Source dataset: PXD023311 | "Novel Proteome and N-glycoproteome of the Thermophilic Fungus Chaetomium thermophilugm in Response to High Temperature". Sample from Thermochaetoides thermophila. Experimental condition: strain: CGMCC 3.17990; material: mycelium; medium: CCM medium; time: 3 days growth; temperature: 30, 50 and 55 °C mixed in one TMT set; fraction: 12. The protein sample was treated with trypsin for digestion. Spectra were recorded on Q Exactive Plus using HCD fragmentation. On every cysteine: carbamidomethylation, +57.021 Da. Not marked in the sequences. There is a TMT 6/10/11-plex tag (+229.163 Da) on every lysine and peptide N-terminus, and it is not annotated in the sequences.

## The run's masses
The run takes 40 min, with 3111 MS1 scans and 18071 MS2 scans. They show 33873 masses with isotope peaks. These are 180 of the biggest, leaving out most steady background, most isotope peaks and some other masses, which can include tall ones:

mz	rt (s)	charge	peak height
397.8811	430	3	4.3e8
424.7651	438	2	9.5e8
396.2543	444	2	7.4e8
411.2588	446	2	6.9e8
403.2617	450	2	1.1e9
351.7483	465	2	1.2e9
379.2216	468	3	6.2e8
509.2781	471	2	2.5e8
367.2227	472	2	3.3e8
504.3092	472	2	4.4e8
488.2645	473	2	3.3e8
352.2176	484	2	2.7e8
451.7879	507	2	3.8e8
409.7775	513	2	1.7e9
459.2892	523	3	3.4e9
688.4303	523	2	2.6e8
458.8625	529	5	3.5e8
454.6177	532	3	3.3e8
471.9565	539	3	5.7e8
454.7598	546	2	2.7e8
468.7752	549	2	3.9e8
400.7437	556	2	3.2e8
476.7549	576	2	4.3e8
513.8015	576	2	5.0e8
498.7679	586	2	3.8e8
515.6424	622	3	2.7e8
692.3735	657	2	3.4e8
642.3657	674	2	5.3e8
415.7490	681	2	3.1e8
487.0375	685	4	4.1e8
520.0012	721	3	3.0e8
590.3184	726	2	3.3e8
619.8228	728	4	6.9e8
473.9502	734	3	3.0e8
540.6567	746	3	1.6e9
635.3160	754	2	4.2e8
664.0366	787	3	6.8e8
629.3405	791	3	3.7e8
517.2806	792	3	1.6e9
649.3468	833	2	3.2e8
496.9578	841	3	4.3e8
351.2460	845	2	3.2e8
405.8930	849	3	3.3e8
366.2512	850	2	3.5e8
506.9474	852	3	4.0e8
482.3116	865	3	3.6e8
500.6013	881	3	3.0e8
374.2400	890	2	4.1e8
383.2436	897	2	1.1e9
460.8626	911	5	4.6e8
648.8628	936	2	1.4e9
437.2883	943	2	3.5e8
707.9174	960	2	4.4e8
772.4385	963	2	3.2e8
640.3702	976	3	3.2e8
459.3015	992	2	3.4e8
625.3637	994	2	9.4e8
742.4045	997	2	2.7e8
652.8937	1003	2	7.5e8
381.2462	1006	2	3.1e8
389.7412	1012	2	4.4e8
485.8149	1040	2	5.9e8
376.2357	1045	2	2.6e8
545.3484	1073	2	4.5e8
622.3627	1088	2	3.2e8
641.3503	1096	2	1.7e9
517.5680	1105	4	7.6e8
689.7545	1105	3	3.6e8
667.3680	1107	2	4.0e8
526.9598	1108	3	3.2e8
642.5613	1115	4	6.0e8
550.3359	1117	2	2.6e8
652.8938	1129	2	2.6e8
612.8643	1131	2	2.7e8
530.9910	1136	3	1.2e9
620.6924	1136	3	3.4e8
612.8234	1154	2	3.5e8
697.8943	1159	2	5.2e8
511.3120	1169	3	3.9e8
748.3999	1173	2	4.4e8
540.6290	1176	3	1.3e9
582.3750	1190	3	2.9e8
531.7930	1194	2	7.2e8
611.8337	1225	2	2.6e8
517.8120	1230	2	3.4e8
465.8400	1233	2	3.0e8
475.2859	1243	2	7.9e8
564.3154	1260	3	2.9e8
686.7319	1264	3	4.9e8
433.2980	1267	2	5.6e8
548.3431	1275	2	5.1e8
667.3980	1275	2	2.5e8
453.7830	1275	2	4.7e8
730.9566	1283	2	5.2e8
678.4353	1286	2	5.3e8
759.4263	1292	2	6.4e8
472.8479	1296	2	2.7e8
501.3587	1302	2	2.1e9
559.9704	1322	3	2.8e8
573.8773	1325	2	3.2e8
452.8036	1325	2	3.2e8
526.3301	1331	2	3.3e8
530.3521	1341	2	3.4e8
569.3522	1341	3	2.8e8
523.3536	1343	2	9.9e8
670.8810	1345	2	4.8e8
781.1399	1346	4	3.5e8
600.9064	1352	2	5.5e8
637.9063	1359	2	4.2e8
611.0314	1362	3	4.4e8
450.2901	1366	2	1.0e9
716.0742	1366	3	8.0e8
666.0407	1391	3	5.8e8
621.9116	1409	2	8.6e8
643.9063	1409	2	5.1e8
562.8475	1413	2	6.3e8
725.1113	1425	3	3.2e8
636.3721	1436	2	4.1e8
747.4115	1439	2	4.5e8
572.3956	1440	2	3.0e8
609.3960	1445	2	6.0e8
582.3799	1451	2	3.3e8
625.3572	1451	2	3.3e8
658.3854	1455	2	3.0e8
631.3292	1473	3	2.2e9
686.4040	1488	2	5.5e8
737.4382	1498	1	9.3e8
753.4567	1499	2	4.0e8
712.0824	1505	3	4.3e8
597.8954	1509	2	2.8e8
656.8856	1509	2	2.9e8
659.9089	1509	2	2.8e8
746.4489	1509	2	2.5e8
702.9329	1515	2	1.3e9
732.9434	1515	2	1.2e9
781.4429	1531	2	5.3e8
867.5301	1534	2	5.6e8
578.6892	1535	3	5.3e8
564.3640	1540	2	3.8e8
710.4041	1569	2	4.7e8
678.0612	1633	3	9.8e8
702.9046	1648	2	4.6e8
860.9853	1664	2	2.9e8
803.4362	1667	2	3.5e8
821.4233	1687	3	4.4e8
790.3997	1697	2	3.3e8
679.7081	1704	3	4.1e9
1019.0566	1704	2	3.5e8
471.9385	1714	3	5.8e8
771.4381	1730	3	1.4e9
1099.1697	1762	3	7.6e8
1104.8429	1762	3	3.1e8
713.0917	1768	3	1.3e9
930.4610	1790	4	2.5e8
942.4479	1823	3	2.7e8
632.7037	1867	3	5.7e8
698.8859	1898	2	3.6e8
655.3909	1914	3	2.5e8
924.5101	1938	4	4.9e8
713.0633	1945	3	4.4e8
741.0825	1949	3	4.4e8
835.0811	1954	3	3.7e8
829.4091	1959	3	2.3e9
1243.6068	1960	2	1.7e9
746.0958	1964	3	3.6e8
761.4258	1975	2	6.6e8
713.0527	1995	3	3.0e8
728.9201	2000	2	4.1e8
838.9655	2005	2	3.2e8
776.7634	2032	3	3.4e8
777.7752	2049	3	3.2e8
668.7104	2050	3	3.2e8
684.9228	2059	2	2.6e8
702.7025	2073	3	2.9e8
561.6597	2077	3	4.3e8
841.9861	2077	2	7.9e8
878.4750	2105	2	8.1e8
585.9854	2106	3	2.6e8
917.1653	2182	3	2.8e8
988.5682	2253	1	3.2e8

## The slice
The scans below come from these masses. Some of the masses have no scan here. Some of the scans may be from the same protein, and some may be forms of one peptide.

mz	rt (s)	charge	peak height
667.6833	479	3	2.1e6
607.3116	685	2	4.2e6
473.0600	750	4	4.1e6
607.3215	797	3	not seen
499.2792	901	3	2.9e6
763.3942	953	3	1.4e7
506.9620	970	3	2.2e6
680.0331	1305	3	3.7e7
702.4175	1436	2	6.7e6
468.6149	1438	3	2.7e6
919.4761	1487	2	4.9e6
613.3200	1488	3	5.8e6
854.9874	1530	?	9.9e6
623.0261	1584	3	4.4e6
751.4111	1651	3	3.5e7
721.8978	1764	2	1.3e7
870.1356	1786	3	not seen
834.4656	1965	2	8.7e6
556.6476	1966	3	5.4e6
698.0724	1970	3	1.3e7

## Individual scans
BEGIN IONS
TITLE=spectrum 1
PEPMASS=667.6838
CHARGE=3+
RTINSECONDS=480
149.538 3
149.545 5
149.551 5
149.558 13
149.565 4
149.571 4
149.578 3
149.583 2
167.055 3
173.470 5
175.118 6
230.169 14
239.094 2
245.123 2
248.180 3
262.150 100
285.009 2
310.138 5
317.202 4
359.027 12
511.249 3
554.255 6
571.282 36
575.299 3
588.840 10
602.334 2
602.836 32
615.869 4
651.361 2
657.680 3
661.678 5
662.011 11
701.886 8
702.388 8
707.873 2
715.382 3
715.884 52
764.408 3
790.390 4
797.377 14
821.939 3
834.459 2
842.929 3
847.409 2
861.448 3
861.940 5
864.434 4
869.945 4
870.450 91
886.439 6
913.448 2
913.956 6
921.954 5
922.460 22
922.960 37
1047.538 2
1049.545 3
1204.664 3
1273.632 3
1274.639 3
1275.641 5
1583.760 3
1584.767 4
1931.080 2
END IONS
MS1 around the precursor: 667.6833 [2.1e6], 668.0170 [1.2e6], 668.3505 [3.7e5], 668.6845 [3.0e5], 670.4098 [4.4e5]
Matched peaks:
y1 +R 175.12
y2 +S 262.15
y5 +PPD 571.28
y7 +PE 797.38
y14(2+) 842.93
b1 +S 317.20
b4 +SGN 575.30
b6 +SQ 790.39
b7 +G 847.41
b8 +K 1204.66
b8(2+) 602.84
b9(2+) +P 651.36
b10(2+) +E 715.88
b11(2+) +P 764.41
b13(2+) +PD 870.45
y2-17 245.12
y5-17 554.26
b13-18(2+) 861.45
b13-17(2+) 861.94
p-18(3+) 661.68
p-17(3+) 662.01
int(PPD) 310.14
cleaved tag 230.17
Best hit: SSGNSQGKPEPPDSR
Conf.: 99%
Source protein: Lon protease homolog, mitochondrial (PIM1, G0S8D7, Chaetomium thermophilum)

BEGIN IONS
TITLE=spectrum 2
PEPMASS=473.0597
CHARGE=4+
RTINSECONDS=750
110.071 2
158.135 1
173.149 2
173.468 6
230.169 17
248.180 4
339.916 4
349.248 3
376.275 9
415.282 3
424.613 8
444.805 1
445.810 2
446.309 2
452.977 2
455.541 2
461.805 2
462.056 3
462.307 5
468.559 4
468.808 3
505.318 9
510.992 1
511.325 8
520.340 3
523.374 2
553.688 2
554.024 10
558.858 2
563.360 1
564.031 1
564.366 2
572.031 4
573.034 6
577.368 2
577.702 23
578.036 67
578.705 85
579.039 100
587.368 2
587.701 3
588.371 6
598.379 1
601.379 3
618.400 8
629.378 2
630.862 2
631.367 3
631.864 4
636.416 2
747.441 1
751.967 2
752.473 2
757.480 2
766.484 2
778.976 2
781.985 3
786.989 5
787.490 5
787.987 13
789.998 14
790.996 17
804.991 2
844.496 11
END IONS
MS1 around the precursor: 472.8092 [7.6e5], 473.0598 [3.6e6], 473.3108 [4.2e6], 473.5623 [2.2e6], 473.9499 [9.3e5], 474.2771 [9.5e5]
Matched peaks:
y1 +K 376.28
y2 +E 505.32
y3 +L 618.40
y4 +E 747.44
y5 +P 844.50
y6(2+) +K 601.38
y7(3+) +K 520.34
b3(2+) +TKK 523.37
b3(3+) 349.25
b5(2+) +PE 636.42
b5(3+) 424.61
b6(3+) +L 462.31
b7(2+) +E 757.48
p-18(4+) 468.56
p-17(4+) 468.81
cleaved tag 230.17
Best hit: TKKPELEK
Conf.: 90%
Source protein: FACT complex subunit (CTHT_0052370, G0SDN1, Chaetomium thermophilum)

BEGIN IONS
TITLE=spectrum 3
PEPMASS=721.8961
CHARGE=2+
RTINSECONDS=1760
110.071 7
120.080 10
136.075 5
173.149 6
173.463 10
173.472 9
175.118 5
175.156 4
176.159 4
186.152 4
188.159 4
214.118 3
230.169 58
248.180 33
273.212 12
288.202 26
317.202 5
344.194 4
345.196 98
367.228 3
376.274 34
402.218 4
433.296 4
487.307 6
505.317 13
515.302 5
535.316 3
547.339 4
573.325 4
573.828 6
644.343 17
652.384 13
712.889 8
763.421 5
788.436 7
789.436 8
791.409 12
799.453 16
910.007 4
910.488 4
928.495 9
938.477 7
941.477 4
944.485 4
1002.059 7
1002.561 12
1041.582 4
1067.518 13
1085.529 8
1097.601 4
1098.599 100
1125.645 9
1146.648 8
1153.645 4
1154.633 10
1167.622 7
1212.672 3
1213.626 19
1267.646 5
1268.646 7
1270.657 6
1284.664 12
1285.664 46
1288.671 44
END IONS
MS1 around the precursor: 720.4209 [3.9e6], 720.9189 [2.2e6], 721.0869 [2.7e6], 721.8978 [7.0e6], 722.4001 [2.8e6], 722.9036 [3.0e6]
Matched peaks:
y1 +K 376.27
y2 +E 505.32
y3 +F 652.38
y4 +F 799.45
y5 +E 928.50
y6 +L 1041.58
y7 +G 1098.60
b1 +N(deam) 345.20
b2 +G 402.22
b3 +L 515.30
b4 +E 644.34
b5 +F 791.41
b6 +F 938.48
b7 +E 1067.52
y5-18 910.49
a1 317.20
a3 487.31
a5 763.42
p-18(2+) 712.89
immonium F 120.08
cleaved tag 230.17
Best hit: N(deam)GLEFFEK
Conf.: 99%
Source protein: Terpene cyclase/mutase family member (CTHT_0027770, G0S783, Chaetomium thermophilum)

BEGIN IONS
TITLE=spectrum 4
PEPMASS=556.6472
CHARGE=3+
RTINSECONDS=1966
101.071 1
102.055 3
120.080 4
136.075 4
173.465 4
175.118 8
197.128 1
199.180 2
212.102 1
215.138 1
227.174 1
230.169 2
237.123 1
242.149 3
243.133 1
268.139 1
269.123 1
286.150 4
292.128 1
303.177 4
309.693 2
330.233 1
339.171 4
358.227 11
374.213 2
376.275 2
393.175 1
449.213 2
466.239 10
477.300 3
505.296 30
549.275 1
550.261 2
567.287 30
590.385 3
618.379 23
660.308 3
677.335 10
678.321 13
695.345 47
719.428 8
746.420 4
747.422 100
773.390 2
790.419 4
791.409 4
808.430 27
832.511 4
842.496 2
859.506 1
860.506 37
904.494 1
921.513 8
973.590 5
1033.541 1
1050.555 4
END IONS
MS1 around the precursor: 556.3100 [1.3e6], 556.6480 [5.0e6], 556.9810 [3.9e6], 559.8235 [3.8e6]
Matched peaks:
y1 +R 175.12
y2 +Q 303.18
y3 +Y 466.24
y4 +T 567.29
y5 +Q 695.35
y6 +L 808.43
y7 +I 921.51
y8 +E 1050.56
b1 +Q 358.23
b2 +F 505.30
b3 +L 618.38
b4 +E 747.42
b5 +I 860.51
b6 +L 973.59
y2-17 286.15
y3-17 449.21
y4-18 549.28
y4-17 550.26
y5-18 677.34
y5-17 678.32
y5-18(2+) 339.17
y6-18 790.42
y6-17 791.41
y7-17 904.49
b5-18 842.50
a1 330.23
a2 477.30
a3 590.39
a4 719.43
a5 832.51
int(IL-28) 199.18
int(LE-28) 215.14
int(IL) 227.17
int(LQ) 242.15
int(LE) 243.13
int(YQ) 292.13
int(QTY) 393.18
immonium Q 101.07
immonium E 102.06
immonium F 120.08
immonium Y 136.08
cleaved tag 230.17
Best hit: QFLEILQTYQR
Conf.: 99%
Source protein: Putative paired amphipathic helix protein (CTHT_0054930, G0SBV5, Chaetomium thermophilum)

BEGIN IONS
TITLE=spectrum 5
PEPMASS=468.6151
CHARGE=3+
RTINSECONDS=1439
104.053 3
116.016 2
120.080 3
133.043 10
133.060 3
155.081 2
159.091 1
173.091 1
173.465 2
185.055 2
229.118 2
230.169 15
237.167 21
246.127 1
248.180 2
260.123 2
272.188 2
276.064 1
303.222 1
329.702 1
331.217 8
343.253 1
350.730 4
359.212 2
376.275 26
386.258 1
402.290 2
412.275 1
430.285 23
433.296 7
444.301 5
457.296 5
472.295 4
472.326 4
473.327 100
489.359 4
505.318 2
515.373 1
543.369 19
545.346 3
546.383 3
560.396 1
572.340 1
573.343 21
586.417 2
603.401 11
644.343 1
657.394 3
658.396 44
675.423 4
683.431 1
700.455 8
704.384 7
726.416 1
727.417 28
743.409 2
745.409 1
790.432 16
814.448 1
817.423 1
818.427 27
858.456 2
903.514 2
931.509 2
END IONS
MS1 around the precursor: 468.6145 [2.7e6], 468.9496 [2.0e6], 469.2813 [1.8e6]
Matched peaks:
y1 +K 376.28
y2 +P 473.33
y2(2+) 237.17
y3 +L 586.42
b1 +T 331.22
b2 +V 430.29
b3 +L 543.37
b4 +D 658.40
b5 +C 818.43
b6 +L 931.51
b2-18 412.28
a1 303.22
a2 402.29
a3 515.37
a5 790.43
a6 903.51
int(LD) 229.12
int(DC) 276.06
immonium C(cam) 133.04
cleaved tag 230.17
Best hit: TVLDCLPK
Conf.: 99%
Source protein: Chromosome disjunction protein 3 (CTHT_0060020, G0SEX3, Chaetomium thermophilum)

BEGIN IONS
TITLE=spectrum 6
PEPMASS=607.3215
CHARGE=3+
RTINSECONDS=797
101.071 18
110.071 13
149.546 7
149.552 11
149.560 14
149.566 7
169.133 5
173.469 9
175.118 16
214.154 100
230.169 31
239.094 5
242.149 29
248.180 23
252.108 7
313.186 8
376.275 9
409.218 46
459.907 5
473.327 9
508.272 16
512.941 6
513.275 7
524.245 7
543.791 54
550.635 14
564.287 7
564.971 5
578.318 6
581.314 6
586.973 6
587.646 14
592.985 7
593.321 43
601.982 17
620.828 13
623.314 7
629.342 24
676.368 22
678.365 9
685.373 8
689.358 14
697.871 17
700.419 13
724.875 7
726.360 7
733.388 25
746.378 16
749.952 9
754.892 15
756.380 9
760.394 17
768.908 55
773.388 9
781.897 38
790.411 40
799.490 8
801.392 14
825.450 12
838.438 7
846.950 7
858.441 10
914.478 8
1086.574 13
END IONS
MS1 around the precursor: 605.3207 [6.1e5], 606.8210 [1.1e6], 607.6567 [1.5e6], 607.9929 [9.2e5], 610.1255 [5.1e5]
Matched peaks: none made
Best hit: no reliable match

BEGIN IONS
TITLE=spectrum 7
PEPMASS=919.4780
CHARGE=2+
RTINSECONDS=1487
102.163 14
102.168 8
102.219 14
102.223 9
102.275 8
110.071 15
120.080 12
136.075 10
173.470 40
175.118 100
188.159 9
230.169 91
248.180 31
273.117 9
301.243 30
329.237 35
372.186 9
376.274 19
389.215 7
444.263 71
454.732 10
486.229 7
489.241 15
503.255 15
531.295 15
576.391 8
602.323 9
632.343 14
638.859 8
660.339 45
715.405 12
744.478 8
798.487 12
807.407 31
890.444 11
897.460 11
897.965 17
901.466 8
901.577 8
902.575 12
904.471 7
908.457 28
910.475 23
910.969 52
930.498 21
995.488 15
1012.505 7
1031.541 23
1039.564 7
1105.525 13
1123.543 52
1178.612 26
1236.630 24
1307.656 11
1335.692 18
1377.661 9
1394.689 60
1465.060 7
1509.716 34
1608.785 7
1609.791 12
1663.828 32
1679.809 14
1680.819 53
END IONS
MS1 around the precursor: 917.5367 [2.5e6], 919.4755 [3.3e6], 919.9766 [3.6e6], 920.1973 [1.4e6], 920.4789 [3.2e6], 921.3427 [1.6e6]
Matched peaks:
y1 +R 175.12
y3 +VD 389.22
y4 +N 503.26
y5 +V 602.32
y6 +I 715.41
y8 +SQ 930.50
y9 +T 1031.54
y10 +F 1178.61
y11 +E 1307.66
y12 +S 1394.69
y13 +D 1509.72
b1 +V 329.24
b2 +D 444.26
b3 +S 531.30
b4 +E 660.34
b5 +F 807.41
b6 +T 908.46
b7 +S 995.49
b8 +Q 1123.54
b9 +I 1236.63
b10 +V 1335.69
b13 +NVD 1663.83
y2-17 273.12
y3-17 372.19
y4-17 486.23
y12-17 1377.66
b6-18 890.44
b8-18 1105.53
a1 301.24
a4 632.34
p-18(2+) 910.48
p-17(2+) 910.97
immonium F 120.08
cleaved tag 230.17
Best hit: VDSEFTSQIVNVDR
Conf.: 99%
Source protein: KH RNA-binding domain-containing protein (CTHT_0029580, G0S8E3, Chaetomium thermophilum)

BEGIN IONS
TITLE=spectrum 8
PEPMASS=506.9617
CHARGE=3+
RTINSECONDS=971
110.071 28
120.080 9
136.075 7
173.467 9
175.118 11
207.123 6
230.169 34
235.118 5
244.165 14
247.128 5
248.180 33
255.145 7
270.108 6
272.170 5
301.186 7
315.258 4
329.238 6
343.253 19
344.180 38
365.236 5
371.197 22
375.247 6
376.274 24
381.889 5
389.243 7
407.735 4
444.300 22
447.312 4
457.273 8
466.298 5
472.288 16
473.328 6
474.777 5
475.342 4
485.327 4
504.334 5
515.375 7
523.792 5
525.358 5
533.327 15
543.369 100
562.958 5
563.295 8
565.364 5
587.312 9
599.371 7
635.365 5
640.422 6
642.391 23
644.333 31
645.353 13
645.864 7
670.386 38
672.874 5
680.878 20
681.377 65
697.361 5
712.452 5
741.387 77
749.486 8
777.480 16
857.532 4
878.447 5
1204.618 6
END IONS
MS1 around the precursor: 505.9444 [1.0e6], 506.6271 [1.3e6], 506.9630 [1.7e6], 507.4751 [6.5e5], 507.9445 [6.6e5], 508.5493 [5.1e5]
Matched peaks:
y1 +R 175.12
y2 +P 272.17
y4 +VT 472.29
y5 +D 587.31
y6 +G 644.33
y7 +P 741.39
y7(2+) 371.20
y8 +H 878.45
b1 +L 343.25
b2 +T 444.30
b3 +V 543.37
b4 +P 640.42
b5 +H 777.48
b5(2+) 389.24
b8(2+) +PGD 523.79
y2-17 255.15
b3-18 525.36
b7-18(2+) 457.27
a1 315.26
a3 515.38
a5 749.49
int(PH-28) 207.12
int(PH) 235.12
int(PGD) 270.11
immonium H 110.07
cleaved tag 230.17
Best hit: LTVPHPGDVTPR selected as M+1
Conf.: 99%
Source protein: KH RNA-binding domain-containing protein (CTHT_0029580, G0S8E3, Chaetomium thermophilum)

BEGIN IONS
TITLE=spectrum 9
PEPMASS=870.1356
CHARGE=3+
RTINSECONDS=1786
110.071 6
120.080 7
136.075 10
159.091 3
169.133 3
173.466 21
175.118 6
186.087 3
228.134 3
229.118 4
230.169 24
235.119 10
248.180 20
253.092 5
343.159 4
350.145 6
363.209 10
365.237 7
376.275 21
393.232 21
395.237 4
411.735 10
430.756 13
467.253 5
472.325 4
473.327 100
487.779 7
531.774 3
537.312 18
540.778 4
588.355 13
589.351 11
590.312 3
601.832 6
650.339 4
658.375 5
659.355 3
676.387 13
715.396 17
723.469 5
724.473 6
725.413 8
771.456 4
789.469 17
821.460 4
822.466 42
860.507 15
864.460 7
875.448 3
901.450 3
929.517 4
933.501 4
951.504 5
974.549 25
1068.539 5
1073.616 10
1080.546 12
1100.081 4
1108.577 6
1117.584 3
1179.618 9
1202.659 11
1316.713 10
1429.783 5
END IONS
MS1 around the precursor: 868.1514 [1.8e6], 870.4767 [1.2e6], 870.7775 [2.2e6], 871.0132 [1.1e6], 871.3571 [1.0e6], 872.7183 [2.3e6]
Matched peaks:
y1 +K 376.28
y2 +P 473.33
y3 +D 588.36
y4 +H 725.41
y4(2+) 363.21
y5 +P 822.47
y5(2+) 411.74
y6 +E 951.50
y7 +E 1080.55
y7(2+) 540.78
y8 +V 1179.62
y8(2+) 590.31
b1 +Y 393.23
b3 +PV 589.35
b4 +S 676.39
b5 +I 789.47
b6 +A 860.51
b7 +N 974.55
b8 +V 1073.62
b9 +E 1202.66
b11 +NL 1429.78
b17(2+) 1068.54
y6-18 933.50
y6-18(2+) 467.25
y7-18(2+) 531.77
y18-17(2+) 1100.08
b4-18 658.38
b5-18 771.46
a1 365.24
p-17(3+) 864.46
int(AN) 186.09
int(NL) 228.13
int(VE) 229.12
int(PH) 235.12
int(HD) 253.09
int(NVE) 343.16
int(PHD) 350.15
immonium H 110.07
immonium Y 136.08
cleaved tag 230.17
Best hit: YPVSIANVENLVEEPHDPK
Conf.: 99%
Source protein: Lon protease homolog, mitochondrial (PIM1, G0S8D7, Chaetomium thermophilum)

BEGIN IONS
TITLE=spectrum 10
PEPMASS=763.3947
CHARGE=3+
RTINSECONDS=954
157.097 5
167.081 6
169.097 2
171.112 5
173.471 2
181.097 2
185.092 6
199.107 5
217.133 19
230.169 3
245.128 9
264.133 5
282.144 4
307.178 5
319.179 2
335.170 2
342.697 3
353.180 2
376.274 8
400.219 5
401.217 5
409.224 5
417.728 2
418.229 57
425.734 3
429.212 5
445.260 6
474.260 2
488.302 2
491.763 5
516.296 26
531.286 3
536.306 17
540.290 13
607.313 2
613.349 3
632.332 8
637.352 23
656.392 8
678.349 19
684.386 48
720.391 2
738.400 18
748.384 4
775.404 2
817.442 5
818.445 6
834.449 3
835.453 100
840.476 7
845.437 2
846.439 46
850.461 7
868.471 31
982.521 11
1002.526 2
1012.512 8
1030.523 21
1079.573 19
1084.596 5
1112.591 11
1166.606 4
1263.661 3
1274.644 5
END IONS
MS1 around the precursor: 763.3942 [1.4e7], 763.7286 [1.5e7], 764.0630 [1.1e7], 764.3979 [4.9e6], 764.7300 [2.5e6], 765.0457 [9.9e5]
Matched peaks: none made
Best hit: unknown

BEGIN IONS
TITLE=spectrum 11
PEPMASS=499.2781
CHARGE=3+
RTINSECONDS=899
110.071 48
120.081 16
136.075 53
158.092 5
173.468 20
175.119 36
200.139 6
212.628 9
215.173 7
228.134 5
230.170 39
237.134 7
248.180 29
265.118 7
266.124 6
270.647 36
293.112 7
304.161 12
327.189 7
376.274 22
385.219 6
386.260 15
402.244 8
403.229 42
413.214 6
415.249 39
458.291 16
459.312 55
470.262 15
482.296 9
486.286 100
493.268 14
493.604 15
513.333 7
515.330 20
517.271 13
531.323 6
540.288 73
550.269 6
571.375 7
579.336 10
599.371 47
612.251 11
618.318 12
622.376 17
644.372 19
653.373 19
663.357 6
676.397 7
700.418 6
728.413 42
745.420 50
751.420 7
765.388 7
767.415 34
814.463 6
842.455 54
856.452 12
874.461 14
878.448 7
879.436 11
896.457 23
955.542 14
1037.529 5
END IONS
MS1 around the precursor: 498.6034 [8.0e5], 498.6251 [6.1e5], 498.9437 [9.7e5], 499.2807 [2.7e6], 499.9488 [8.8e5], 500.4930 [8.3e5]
Matched peaks:
y1 +R 175.12
y2 +E 304.16
y3 +V 403.23
y4 +H 540.29
y4(2+) 270.65
y5 +L 653.37
y5(2+) 327.19
y6 +N 767.42
y7 +E 896.46
b2 +GQ 415.25
b3 +A 486.29
b4 +L 599.37
b5 +E 728.41
b6 +N 842.46
b7 +L 955.54
y1-17 158.09
y3-18 385.22
y7-18 878.45
y7-17 879.44
a3 458.29
a4 571.38
a5 700.42
a6 814.46
p-17(3+) 493.27
int(NL-28) 200.14
int(NL) 228.13
int(HV) 237.13
int(LENL) 470.26
immonium H 110.07
cleaved tag 230.17
p-17(3+) isotope 493.60
Best hit: GQALENLHVER selected as M+1
Conf.: 99%
Source protein: KH RNA-binding domain-containing protein (CTHT_0029580, G0S8E3, Chaetomium thermophilum)

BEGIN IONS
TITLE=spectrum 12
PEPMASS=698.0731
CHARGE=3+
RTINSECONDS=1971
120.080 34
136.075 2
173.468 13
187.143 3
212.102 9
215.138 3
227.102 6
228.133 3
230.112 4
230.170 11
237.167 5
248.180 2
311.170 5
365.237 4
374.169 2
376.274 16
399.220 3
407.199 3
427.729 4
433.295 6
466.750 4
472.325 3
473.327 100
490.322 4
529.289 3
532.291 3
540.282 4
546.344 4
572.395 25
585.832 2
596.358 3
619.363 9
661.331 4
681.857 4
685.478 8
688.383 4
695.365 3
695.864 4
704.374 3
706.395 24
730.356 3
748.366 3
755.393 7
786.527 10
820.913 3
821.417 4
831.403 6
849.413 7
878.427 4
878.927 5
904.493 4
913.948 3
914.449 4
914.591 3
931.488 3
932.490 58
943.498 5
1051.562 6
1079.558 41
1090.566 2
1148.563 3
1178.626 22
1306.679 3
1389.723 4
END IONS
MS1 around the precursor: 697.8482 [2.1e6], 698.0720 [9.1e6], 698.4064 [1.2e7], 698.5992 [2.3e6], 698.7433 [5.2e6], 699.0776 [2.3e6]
Matched peaks:
y1 +K 376.27
y2 +P 473.33
y2(2+) 237.17
y3 +V 572.40
y4 +I 685.48
y5 +T 786.53
y6 +Q 914.59
b2 +FL 490.32
b3 +E 619.36
b4 +S 706.40
b6 +PE 932.49
b7 +F 1079.56
b8 +V 1178.63
b9 +Q 1306.68
b4-18 688.38
b10-18 1389.72
a6 904.49
a7 1051.56
int(TI-28) 187.14
int(QT-18) 212.10
int(TI) 215.14
int(PE) 227.10
int(VQ) 228.13
int(QT) 230.11
int(PEF) 374.17
immonium F 120.08
cleaved tag 230.17
Best hit: FLESPEFVQTIVPK
Conf.: 99%
Source protein: KH RNA-binding domain-containing protein (CTHT_0029580, G0S8E3, Chaetomium thermophilum)

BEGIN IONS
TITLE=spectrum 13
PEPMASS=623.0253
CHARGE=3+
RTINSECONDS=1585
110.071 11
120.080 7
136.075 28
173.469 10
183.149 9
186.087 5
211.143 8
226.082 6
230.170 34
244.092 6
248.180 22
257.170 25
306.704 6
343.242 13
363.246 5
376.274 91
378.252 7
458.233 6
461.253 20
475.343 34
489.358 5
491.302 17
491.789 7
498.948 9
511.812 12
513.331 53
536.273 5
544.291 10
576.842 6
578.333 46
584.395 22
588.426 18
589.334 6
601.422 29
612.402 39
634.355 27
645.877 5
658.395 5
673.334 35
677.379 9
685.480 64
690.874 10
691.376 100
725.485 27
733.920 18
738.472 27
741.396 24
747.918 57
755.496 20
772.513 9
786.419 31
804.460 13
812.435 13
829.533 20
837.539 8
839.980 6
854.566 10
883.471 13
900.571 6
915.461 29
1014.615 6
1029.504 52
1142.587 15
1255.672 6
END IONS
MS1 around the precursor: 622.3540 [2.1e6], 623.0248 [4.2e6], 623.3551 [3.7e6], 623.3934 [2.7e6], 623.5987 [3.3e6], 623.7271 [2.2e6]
Matched peaks:
y1 +K 376.27
y2 +H 513.33
y2(2+) 257.17
y3 +V 612.40
y3(2+) 306.70
y4 +L 725.49
y4(2+) 363.25
b3 +QAD 544.29
b4 +E 673.33
b5 +I 786.42
b6 +E 915.46
b7 +N 1029.50
b8 +I 1142.59
b9 +L 1255.67
immonium H 110.07
cleaved tag 230.17
Best hit: QADEIENILVHK
Conf.: 99%
Source protein: ARP2/3 complex 20 kDa subunit-like protein (CTHT_0011590, G0S0X6, Chaetomium thermophilum)

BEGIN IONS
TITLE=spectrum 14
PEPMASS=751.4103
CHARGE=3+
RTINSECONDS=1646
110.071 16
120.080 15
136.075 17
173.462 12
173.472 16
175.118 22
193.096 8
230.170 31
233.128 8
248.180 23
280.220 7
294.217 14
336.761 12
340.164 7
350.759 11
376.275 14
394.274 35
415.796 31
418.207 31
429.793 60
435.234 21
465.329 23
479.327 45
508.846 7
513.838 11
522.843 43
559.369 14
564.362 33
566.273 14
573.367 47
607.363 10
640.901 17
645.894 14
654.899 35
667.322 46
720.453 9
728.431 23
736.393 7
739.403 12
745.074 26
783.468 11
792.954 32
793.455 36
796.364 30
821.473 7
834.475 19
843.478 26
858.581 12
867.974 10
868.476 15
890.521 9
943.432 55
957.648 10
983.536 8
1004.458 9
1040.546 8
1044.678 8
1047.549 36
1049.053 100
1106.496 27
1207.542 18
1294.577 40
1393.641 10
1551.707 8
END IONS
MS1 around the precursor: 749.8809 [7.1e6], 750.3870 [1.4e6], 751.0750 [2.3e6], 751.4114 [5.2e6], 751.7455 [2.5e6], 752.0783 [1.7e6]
Matched peaks:
y1 +R 175.12
y3 +PY 435.23
y4 +M 566.27
y5 +T 667.32
y6 +E 796.36
y7 +F 943.43
y8 +Y 1106.50
y9 +T 1207.54
y10 +S 1294.58
y11 +V 1393.64
y13 +SA 1551.71
b1(2+) +K 294.22
b2(2+) +I 350.76
b3(2+) +S 394.27
b4 +A 858.58
b4(2+) 429.79
b5 +V 957.65
b5(2+) 479.33
b6 +S 1044.68
b6(2+) 522.84
b7(2+) +T 573.37
b8(2+) +Y 654.90
b9(2+) +F 728.43
b10(2+) +E 792.95
b11(2+) +T 843.48
y3-17 418.21
b6-18(2+) 513.84
b7-18(2+) 564.36
b8-18(2+) 645.89
b11-18(2+) 834.48
p-18(3+) 745.07
immonium F 120.08
immonium Y 136.08
cleaved tag 230.17
b10(2+) isotope 793.46
Best hit: KISAVSTYFETMPYR selected as M+1
Conf.: 99%
Source protein: Serine hydroxymethyltransferase (CTHT_0016310, G0S282, Chaetomium thermophilum)

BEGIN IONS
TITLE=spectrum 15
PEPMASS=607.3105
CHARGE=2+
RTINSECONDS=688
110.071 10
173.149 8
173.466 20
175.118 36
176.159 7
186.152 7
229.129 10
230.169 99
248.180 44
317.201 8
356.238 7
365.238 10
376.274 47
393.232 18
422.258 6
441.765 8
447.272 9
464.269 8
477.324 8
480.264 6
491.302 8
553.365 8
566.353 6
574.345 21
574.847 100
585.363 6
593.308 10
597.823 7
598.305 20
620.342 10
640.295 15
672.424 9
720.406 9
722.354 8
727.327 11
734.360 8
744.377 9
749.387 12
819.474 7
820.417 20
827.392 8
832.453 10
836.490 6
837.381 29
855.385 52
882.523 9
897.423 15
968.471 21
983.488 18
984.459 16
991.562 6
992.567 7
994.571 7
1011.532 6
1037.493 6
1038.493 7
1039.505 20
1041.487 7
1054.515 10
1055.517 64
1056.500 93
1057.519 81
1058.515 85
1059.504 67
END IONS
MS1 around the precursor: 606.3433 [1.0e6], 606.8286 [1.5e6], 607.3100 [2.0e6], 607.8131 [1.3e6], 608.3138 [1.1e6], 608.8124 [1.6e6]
Matched peaks:
y1 +R 175.12
y6 734.36
y7 +Y 897.42
b1 +S 317.20
b2 +Y 480.26
b3 +C 640.30
b4 +S 727.33
b5 +Q 855.39
b6 +I 968.47
b7 +A 1039.51
y2-17 229.13
b5-18 837.38
a5 827.39
p-18(2+) 598.31
cleaved tag 230.17
Best hit: SYCSQIAR
Conf.: 99%
Source protein: FACT complex subunit (CTHT_0052370, G0SDN1, Chaetomium thermophilum)

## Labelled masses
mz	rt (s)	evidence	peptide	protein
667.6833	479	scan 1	SSGNSQGKPEPPDSR	PIM1
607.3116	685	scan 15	SYCSQIAR	FACT complex subunit (G0SDN1)
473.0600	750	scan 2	TKKPELEK	FACT complex subunit (G0SDN1)
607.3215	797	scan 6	unknown	-
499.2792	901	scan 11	GQALENLHVER selected as M+1	KH RNA-binding domain-containing protein (G0S8E3)
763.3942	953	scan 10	unknown	-
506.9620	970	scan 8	LTVPHPGDVTPR selected as M+1	KH RNA-binding domain-containing protein (G0S8E3)
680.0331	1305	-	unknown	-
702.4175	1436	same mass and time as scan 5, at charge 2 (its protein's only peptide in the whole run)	TVLDCLPK	Chromosome disjunction protein 3 (G0SEX3) (rests on one peptide)
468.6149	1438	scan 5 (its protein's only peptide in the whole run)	TVLDCLPK	Chromosome disjunction protein 3 (G0SEX3) (rests on one peptide)
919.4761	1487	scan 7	VDSEFTSQIVNVDR	KH RNA-binding domain-containing protein (G0S8E3)
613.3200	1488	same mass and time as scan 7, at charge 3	VDSEFTSQIVNVDR	KH RNA-binding domain-containing protein (G0S8E3)
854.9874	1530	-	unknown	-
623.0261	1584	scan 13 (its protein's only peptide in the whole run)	QADEIENILVHK	ARP2/3 complex 20 kDa subunit-like protein (G0S0X6) (rests on one peptide)
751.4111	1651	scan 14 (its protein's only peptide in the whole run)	KISAVSTYFETMPYR selected as M+1	Serine hydroxymethyltransferase (G0S282) (rests on one peptide)
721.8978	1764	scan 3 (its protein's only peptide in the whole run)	N(deam)GLEFFEK	Terpene cyclase/mutase family member (G0S783) (rests on one peptide)
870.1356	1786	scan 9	YPVSIANVENLVEEPHDPK	PIM1
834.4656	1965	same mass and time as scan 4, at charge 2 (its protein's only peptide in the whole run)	QFLEILQTYQR	Putative paired amphipathic helix protein (G0SBV5) (rests on one peptide)
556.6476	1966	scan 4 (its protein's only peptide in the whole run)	QFLEILQTYQR	Putative paired amphipathic helix protein (G0SBV5) (rests on one peptide)
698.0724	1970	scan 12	FLESPEFVQTIVPK	KH RNA-binding domain-containing protein (G0S8E3)

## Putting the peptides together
- Scans 1 and 9: 2 peptides of Lon protease homolog, mitochondrial (PIM1, G0S8D7, Chaetomium thermophilum). These scans cover residues 121-135 and 348-366 of its 1143 residues.
- Scans 2 and 15: 2 peptides of FACT complex subunit (CTHT_0052370, G0SDN1, Chaetomium thermophilum). These scans cover residues 293-300 and 347-354 of its 1029 residues.
- Scans 7, 8, 11 and 12: 4 peptides of KH RNA-binding domain-containing protein (CTHT_0029580, G0S8E3, Chaetomium thermophilum). These scans cover residues 396-406, 641-654, 727-740 and 941-952 of its 983 residues.